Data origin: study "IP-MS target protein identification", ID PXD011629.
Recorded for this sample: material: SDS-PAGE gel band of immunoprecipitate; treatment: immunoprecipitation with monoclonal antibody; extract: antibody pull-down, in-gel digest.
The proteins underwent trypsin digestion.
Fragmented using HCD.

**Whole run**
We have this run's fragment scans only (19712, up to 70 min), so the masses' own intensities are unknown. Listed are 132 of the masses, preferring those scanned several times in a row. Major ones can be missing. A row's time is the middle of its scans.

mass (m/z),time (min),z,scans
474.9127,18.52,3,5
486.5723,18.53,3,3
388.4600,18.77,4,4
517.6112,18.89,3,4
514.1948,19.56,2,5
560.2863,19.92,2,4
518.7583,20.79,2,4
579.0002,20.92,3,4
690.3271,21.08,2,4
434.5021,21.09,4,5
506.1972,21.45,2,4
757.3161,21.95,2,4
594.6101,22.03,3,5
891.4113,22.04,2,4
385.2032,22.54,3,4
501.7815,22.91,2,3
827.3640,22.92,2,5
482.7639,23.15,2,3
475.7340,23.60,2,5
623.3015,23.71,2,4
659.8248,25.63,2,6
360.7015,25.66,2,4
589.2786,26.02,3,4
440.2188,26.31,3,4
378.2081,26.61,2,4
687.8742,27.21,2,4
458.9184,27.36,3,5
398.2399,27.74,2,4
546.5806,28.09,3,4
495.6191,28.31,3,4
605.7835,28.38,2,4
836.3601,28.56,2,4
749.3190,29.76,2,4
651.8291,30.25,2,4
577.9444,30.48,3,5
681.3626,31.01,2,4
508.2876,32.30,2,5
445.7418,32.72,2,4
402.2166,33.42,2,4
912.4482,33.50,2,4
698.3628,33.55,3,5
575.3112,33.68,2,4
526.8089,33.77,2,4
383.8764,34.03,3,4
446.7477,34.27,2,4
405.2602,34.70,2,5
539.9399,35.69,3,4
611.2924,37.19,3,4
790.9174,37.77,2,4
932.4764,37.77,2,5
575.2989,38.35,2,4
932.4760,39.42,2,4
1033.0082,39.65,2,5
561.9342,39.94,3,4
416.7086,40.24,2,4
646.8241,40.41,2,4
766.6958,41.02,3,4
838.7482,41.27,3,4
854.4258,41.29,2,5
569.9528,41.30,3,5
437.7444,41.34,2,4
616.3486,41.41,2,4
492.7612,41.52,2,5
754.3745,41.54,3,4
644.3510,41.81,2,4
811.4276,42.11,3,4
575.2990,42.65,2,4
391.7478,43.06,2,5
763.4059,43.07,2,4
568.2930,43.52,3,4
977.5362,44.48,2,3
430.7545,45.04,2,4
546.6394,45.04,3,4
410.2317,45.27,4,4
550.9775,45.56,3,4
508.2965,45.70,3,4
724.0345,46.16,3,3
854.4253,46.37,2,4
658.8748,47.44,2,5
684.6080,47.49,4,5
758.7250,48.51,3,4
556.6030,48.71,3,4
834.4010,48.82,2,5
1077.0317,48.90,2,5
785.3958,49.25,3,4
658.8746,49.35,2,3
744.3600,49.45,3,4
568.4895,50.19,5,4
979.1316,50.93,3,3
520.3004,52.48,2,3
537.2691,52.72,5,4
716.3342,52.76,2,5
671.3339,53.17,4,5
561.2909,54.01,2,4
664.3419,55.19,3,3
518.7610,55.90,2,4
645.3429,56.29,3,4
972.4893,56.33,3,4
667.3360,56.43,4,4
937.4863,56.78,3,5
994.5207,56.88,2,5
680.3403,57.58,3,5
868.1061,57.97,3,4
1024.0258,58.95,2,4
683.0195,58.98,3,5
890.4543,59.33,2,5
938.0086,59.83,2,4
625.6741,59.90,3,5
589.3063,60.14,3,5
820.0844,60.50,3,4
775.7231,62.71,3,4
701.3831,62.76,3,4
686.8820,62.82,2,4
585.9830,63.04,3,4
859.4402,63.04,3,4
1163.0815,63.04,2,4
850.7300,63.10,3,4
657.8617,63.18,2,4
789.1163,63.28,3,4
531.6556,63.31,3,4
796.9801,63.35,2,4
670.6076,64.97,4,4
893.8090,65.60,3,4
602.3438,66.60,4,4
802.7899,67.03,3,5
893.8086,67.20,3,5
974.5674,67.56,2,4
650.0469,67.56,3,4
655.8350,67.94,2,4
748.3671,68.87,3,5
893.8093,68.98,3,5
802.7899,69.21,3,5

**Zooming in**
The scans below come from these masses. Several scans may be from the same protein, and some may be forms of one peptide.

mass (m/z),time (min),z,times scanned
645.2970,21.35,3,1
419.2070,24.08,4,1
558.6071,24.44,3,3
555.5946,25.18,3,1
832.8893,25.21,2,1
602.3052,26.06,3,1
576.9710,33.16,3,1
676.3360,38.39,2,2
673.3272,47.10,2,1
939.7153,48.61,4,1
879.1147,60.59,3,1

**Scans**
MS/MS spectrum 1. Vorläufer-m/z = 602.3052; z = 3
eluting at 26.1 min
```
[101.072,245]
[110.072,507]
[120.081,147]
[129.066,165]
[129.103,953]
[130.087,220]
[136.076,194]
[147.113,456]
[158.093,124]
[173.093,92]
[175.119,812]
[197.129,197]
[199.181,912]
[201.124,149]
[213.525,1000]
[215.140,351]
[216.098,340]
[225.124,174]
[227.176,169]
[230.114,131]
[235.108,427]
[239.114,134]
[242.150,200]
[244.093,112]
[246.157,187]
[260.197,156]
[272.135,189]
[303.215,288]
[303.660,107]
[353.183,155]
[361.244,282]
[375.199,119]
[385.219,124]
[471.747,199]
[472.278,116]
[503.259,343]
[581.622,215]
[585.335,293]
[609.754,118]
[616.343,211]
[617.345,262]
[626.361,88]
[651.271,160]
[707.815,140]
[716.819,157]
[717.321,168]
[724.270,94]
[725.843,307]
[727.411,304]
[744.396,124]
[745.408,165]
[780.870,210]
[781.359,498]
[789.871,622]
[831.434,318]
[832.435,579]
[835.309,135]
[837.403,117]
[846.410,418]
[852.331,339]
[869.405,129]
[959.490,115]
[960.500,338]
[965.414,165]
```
Likeliest peptide: ILQC(+57.02)YREN(+0.98)THQTLK, 0.95
Interpreted peaks: 101.07 immonium Q; 110.07 immonium H; 129.10 y1-H2O; 130.09 y1-NH3; 136.08 immonium Y; 147.11 y1; 199.18 a2; 227.18 b2; 260.20 y2; 361.24 y3; 472.28 y4-NH3; 626.36 y5; 725.84 y11²⁺; 727.41 y6; 780.87 y12-H2O²⁺; 781.36 y12-NH3²⁺; 789.87 y12²⁺; 837.40 y13-H2O²⁺; 846.41 y13²⁺

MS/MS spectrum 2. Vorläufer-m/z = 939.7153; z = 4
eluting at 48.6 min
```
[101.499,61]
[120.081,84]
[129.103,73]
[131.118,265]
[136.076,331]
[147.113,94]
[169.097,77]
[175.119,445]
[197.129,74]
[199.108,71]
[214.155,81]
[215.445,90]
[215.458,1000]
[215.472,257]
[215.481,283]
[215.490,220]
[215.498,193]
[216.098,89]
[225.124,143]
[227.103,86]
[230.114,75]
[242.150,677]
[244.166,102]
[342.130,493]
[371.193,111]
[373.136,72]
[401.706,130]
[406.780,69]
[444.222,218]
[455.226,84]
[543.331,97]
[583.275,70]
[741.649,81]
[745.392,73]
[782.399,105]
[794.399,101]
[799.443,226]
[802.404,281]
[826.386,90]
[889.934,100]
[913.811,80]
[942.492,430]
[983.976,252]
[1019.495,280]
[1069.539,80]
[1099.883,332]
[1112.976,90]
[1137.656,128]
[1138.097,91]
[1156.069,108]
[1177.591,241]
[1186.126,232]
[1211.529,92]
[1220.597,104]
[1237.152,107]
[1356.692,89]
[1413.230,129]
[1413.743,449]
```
Likeliest peptide: LQESPEDMPAGQTPHTVILFAHN(+0.98)DLVDKVQPGDR, 0.40; LQESPEDMPAGQTPHTVILFAHNDLVDKVQPGDR isolated at M+1, 0.20
Either deamidation, or the instrument picked a heavier isotope.
Interpreted peaks (first sequence): 120.08 immonium F; 175.12 y1; 214.16 a2; 225.12 b2-NH3; 242.15 b2; 342.13 internal PED; 371.19 b3; 444.22 y4; 455.23 internal PAGQT; 799.44 y7; 1138.10 y20²⁺; 1237.15 y22²⁺; 1413.74 y26²⁺

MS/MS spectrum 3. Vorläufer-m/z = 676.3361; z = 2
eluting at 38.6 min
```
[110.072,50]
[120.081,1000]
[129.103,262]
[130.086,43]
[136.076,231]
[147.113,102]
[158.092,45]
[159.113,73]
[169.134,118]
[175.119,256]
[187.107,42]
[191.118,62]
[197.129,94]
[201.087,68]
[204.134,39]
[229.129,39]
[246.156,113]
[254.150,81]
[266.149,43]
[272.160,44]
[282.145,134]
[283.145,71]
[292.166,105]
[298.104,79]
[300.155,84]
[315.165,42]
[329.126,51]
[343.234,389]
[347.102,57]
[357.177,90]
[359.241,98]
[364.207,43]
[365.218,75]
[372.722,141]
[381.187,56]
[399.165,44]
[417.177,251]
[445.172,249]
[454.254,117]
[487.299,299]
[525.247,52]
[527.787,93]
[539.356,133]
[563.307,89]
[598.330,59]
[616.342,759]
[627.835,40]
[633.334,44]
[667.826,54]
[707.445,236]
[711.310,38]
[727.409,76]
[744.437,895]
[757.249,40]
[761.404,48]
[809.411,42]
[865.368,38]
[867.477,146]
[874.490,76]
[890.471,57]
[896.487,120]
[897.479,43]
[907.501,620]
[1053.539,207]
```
Likeliest peptide: (-17.03)-QDAFYKEQLAR, 0.99
Interpreted peaks: 120.08 immonium F; 136.08 immonium Y; 158.09 y1-NH3; 175.12 y1; 229.13 y2-NH3; 246.16 y2; 292.17 internal YK; 298.10 b3; 359.24 y3; 364.21 y6-NH3²⁺; 372.72 y6²⁺; 417.18 a4; 445.17 b4; 454.25 y7²⁺; 487.30 y4; 527.79 y8²⁺; 563.31 y9²⁺; 598.33 y5-H2O; 616.34 y5; 667.83 prec-NH3²⁺; 727.41 y6-NH3; 744.44 y6; 865.37 b7; 890.47 y7-NH3; 907.50 y7

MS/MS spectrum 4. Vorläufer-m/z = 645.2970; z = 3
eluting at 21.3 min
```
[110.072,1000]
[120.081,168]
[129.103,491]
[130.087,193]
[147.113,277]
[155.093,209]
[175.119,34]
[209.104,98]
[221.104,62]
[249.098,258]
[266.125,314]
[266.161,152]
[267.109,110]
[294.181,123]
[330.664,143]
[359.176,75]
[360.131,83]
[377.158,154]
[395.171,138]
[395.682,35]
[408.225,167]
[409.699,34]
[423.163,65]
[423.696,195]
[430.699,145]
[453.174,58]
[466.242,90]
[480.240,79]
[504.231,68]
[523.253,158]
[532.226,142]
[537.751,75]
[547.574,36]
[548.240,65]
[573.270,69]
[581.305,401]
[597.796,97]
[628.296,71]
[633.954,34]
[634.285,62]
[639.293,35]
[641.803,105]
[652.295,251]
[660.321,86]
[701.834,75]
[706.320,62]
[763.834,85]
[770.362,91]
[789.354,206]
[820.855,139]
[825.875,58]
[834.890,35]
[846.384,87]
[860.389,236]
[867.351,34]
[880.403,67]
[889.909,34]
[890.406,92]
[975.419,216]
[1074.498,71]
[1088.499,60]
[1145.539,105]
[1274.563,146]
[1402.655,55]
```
Likeliest peptide: DMAN(+0.98)RISAFGYLEC(+57.02)SAK, 0.40
Interpreted peaks: 120.08 immonium F; 129.10 y1-H2O; 130.09 y1-NH3; 147.11 y1; 430.70 b8²⁺; 504.23 b9²⁺; 537.75 y9²⁺; 573.27 y10²⁺; 639.29 prec-H2O³⁺; 789.35 b7; 860.39 b8; 1074.50 y9; 1145.54 y10

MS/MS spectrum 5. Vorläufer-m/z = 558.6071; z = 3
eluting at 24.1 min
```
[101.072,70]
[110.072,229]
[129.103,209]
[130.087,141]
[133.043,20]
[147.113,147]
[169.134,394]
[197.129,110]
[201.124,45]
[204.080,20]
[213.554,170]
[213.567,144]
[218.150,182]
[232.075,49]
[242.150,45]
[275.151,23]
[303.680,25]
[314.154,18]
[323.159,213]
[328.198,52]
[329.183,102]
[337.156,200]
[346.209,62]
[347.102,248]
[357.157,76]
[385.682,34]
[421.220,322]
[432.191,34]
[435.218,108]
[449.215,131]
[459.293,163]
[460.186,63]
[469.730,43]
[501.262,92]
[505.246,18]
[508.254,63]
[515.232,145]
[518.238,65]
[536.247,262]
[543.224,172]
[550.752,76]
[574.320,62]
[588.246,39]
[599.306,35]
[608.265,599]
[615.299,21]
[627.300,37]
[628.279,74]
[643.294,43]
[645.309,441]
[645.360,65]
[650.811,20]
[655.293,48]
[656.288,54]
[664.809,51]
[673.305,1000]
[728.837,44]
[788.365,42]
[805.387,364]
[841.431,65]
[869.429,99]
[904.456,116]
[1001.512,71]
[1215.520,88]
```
Likeliest peptide: RYESHPVC(+57.02)ADLQAK, 0.99
Interpreted peaks: 101.07 immonium Q; 110.07 immonium H; 129.10 y1-H2O; 130.09 y1-NH3; 133.04 immonium C(cam); 147.11 y1; 169.13 internal PV-CO; 197.13 internal PV; 201.12 y2-NH3; 204.08 internal C(+57.02)A-CO; 218.15 y2; 232.08 internal C(+57.02)A; 242.15 internal LQ; 328.20 y3-H2O; 329.18 y3-NH3; 337.16 b5²⁺; 346.21 y3; 347.10 internal C(+57.02)AD; 357.16 internal PVC(+57.02); 385.68 b6²⁺; 421.22 a3; 432.19 b3-NH3; 435.22 b7²⁺; 449.22 b3; 459.29 y4; 460.19 internal C(+57.02)ADL; 501.26 y9²⁺; 508.25 a4; 515.23 b8²⁺; 518.24 b4-H2O; 536.25 b4; 543.22 internal PVC(+57.02)AD; 550.75 b9²⁺; 574.32 y5; 608.27 b10²⁺; 645.31 a5; 645.36 y6; 655.29 b5-H2O; 664.81 b11²⁺; 673.31 b5; 728.84 b12²⁺; 788.37 y7-NH3; 805.39 y7; 841.43 a7; 869.43 b7; 904.46 y8; 1001.51 y9; 1215.52 b10

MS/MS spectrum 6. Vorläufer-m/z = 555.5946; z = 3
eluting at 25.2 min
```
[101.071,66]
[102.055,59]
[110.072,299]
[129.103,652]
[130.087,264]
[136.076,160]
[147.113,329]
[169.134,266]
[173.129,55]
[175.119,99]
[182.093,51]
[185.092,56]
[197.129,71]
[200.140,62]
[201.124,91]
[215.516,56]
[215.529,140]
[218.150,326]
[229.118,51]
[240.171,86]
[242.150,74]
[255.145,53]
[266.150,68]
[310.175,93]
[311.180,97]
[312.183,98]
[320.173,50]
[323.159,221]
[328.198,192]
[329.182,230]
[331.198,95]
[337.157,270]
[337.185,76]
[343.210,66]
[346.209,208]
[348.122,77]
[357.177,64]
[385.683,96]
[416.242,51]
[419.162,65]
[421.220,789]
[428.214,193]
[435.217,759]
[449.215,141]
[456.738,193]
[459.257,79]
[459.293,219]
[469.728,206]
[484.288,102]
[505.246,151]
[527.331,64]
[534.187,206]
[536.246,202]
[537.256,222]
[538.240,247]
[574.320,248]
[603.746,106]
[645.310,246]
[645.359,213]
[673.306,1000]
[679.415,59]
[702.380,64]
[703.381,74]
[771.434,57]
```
Against scan 5, this peptide measures about 9.04 Da lighter. Recurring here: scan 5's b6²⁺, b7²⁺, y1, y2, y3, y4, y5 and y6. Moved by the same mass, divided by the ion's charge: that scan's b10²⁺ to 603.75.
Likeliest peptide: RYESHPVC(+47.98)ADLQAK, 0.90
Interpreted peaks: 101.07 immonium Q; 102.06 immonium E; 110.07 immonium H; 129.10 y1-H2O; 130.09 y1-NH3; 136.08 immonium Y; 147.11 y1; 169.13 internal PV-CO; 197.13 internal PV; 200.14 y2-H2O; 201.12 y2-NH3; 218.15 y2; 229.12 internal DL; 242.15 internal LQ; 320.17 b2; 328.20 y3-H2O; 329.18 y3-NH3; 337.16 b5²⁺; 346.21 y3; 348.12 internal PVC(+47.98); 357.18 internal DLQ; 385.68 b6²⁺; 419.16 internal PVC(+47.98)A; 421.22 a3; 428.21 internal ADLQ; 435.22 b7²⁺; 449.22 b3; 459.29 y4; 534.19 internal PVC(+47.98)AD; 536.25 b4; 574.32 y5; 603.75 b10²⁺; 645.31 a5; 645.36 y6; 673.31 b5

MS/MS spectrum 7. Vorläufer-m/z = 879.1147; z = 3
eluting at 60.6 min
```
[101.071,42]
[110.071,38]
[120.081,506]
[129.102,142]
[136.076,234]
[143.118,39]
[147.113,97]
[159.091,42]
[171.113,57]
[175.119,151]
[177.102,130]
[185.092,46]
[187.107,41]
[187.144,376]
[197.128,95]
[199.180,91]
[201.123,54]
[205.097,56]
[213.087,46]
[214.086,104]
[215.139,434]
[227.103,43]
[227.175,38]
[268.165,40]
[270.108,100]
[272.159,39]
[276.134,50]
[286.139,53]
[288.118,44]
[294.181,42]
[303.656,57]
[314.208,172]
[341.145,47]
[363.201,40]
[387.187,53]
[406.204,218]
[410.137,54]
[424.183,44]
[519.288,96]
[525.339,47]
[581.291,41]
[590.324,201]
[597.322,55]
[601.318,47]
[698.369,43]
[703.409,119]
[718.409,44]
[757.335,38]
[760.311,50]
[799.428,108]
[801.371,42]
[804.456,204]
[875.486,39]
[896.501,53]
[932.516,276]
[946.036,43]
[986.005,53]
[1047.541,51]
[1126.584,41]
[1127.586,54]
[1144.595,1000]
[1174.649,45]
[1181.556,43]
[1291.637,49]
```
Likeliest peptide: TLVADTPLTAVDFM(+15.99)PDGATLAIGSSR, 0.99
Interpreted peaks: 120.08 immonium F; 143.12 internal VA-CO; 171.11 internal VA; 175.12 y1; 185.09 internal PD-CO; 187.14 a2; 197.13 b2-H2O; 213.09 internal PD; 215.14 b2; 270.11 internal PDG; 272.16 internal TAV; 286.14 internal VAD; 288.12 internal ADT; 314.21 b3; 341.15 internal PDGA; 387.19 internal VADT; 406.20 y4; 410.14 internal DFM(+15.99); 519.29 y5; 590.32 y6; 597.32 internal PLTAVD; 601.32 b6; 698.37 b7; 703.41 y7; 804.46 y8; 875.49 y9; 932.52 y10; 1047.54 y11; 1126.58 y12-H2O; 1127.59 y12-H2O isotope; 1144.60 y12; 1291.64 y13

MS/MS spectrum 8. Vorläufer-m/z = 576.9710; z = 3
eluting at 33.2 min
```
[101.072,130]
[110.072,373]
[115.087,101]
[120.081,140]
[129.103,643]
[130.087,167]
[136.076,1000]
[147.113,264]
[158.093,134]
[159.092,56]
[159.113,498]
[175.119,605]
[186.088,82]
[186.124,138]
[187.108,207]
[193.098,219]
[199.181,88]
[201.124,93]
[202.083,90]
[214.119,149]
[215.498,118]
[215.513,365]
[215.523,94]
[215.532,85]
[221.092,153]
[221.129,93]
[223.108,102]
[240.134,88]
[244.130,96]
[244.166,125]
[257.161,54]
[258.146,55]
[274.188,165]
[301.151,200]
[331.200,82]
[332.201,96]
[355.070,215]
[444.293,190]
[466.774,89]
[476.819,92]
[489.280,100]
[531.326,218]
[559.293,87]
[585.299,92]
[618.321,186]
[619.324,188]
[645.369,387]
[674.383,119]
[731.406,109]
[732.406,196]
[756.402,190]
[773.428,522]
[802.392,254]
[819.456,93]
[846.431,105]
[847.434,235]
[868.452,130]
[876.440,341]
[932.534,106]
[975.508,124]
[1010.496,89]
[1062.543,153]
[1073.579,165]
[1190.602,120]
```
Likeliest peptide: SVNVNAASGGVQNSGIVR, 0.99
Interpreted peaks: 101.07 immonium Q; 158.09 y1-NH3; 159.11 a2; 175.12 y1; 187.11 b2; 202.08 internal SGG; 214.12 internal GGV; 240.13 internal SGI-H2O; 257.16 y2-NH3; 258.15 internal SGI; 274.19 y2; 301.15 b3; 444.29 y4; 531.33 y5; 585.30 b6; 645.37 y6; 756.40 y7-NH3; 773.43 y7; 1073.58 y11

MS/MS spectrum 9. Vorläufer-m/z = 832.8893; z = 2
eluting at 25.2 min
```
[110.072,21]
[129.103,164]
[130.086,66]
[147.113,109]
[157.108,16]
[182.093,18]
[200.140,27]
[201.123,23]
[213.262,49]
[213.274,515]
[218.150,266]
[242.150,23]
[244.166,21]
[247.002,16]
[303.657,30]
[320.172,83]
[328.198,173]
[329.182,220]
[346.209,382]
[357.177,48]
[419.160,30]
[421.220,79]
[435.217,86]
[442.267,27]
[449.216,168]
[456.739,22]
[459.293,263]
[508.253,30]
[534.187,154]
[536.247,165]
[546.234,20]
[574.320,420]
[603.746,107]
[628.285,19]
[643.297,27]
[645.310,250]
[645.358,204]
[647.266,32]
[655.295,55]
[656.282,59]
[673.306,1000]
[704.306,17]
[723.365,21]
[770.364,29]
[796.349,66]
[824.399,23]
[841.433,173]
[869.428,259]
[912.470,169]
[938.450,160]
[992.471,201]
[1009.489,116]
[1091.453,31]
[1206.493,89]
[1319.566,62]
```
The same neutral mass as scan 6, at another charge and at about the same time. Recurring here: scan 6's b7²⁺, b10²⁺, y1, y2, y3, y4, y5 and y6.
Likeliest peptide: RYESHPVC(+47.98)ADLQAK, 0.90
Interpreted peaks: 110.07 immonium H; 129.10 y1-H2O; 130.09 y1-NH3; 147.11 y1; 200.14 y2-H2O; 201.12 y2-NH3; 218.15 y2; 242.15 internal LQ; 320.17 b2; 328.20 y3-H2O; 329.18 y3-NH3; 346.21 y3; 357.18 internal DLQ; 419.16 internal PVC(+47.98)A; 421.22 a3; 435.22 b7²⁺; 442.27 y4-NH3; 449.22 b3; 459.29 y4; 508.25 a4; 534.19 internal PVC(+47.98)AD; 536.25 b4; 546.23 b9²⁺; 574.32 y5; 603.75 b10²⁺; 645.31 a5; 645.36 y6; 655.30 b5-H2O; 656.28 b5-NH3; 673.31 b5; 770.36 b6; 796.35 y7; 841.43 a7; 869.43 b7; 992.47 y9; 1091.45 b9; 1206.49 b10; 1319.57 b11

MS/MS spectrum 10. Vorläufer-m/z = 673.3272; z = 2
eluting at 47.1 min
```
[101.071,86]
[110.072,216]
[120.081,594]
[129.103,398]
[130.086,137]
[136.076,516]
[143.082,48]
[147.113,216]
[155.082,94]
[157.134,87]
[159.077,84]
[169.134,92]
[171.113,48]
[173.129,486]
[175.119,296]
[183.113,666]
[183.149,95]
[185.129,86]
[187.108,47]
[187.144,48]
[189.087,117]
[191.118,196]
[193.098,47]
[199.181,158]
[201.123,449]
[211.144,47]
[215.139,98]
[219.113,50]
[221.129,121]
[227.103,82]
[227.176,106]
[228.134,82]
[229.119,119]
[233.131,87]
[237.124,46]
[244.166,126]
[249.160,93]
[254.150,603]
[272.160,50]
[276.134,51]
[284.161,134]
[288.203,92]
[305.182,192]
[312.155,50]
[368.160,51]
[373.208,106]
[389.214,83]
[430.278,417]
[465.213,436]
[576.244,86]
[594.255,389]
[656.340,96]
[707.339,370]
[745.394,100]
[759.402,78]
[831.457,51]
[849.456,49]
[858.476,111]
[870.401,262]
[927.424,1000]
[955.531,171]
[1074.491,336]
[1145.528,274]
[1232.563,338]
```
Likeliest peptide: ISAFGYLEC(+57.02)SAK, 0.99
Interpreted peaks: 120.08 immonium F; 129.10 y1-H2O; 130.09 y1-NH3; 136.08 immonium Y; 147.11 y1; 159.08 internal SA; 173.13 a2; 183.11 b2-H2O; 191.12 internal AF-CO; 201.12 b2; 219.11 internal AF; 244.17 a3; 254.15 b3-H2O; 272.16 b3; 276.13 internal AFG; 305.18 y3; 368.16 internal FGY; 465.21 y4; 576.24 y5-H2O; 594.26 y5; 707.34 y6; 870.40 y7; 927.42 y8; 1074.49 y9; 1145.53 y10; 1232.56 y11

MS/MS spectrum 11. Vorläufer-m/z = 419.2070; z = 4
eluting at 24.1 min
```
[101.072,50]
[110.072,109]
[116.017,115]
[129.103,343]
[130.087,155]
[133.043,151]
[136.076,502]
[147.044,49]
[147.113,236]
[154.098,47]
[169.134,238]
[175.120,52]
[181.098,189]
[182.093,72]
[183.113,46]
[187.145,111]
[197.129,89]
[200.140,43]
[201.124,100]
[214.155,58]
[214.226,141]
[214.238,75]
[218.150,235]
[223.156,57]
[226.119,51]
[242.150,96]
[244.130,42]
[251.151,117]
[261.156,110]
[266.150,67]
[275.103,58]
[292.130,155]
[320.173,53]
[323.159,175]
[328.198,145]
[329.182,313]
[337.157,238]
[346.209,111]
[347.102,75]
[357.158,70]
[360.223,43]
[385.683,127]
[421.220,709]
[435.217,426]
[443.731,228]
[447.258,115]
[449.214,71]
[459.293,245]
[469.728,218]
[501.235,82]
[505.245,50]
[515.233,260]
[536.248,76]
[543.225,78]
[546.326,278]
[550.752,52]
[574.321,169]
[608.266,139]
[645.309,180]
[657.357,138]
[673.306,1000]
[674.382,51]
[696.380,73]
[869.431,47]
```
Same neutral mass as scan 5, at another charge and at about the same time. Recurring here: scan 5's b8²⁺, b9²⁺, b10²⁺, y1, y2, y3, y4 and y5.
Likeliest peptide: RYESHPVC(+57.02)ADLQAK, 0.99
Interpreted peaks: 101.07 immonium Q; 110.07 immonium H; 129.10 y1-H2O; 130.09 y1-NH3; 133.04 immonium C(cam); 136.08 immonium Y; 147.11 y1; 169.13 internal PV-CO; 197.13 internal PV; 200.14 y2-H2O; 201.12 y2-NH3; 214.16 internal LQ-CO; 218.15 y2; 242.15 internal LQ; 320.17 b2; 328.20 y3-H2O; 329.18 y3-NH3; 337.16 b5²⁺; 346.21 y3; 347.10 internal C(+57.02)AD; 357.16 internal PVC(+57.02); 385.68 b6²⁺; 421.22 a3; 435.22 b7²⁺; 443.73 y8-H2O²⁺; 449.21 b3; 459.29 y4; 515.23 b8²⁺; 536.25 b4; 543.23 internal PVC(+57.02)AD; 550.75 b9²⁺; 574.32 y5; 608.27 b10²⁺; 645.31 a5; 673.31 b5; 869.43 b7

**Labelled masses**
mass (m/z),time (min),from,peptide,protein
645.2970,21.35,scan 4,DMAN(+0.98)RISAFGYLEC(+57.02)SAK (only a guess),"rhoad (or a close relative), if the peptide is right"
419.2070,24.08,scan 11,RYESHPVC(+57.02)ADLQAK,CHCHD3
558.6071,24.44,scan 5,RYESHPVC(+57.02)ADLQAK,CHCHD3
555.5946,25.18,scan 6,RYESHPVC(+47.98)ADLQAK,CHCHD3
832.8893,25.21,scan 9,RYESHPVC(+47.98)ADLQAK,CHCHD3
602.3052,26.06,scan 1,ILQC(+57.02)YREN(+0.98)THQTLK,CHCHD3
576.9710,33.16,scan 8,SVNVNAASGGVQNSGIVR,NEDD1
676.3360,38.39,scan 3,(-17.03)-QDAFYKEQLAR,CHCHD3
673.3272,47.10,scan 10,ISAFGYLEC(+57.02)SAK,rhoad (or a close relative)
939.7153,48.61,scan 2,LQESPEDMPAGQTPHTVILFAHN(+0.98)DLVDKVQPGDR (only a guess),"MCM4, if the peptide is right"
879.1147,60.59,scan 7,TLVADTPLTAVDFM(+15.99)PDGATLAIGSSR,NEDD1

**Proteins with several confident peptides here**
- Scans 1, 3, 5, 6, 9 and 11: 3 peptides of MICOS complex subunit MIC19 (CHCHD3, Q9NX63, Homo sapiens). These scans cover residues 137-147 and 176-203 of its 227 residues.
- Scans 7 and 8: 2 peptides of Protein NEDD1 (NEDD1, Q8NHV4, Homo sapiens). These scans cover residues 244-269 and 325-342 of its 660 residues.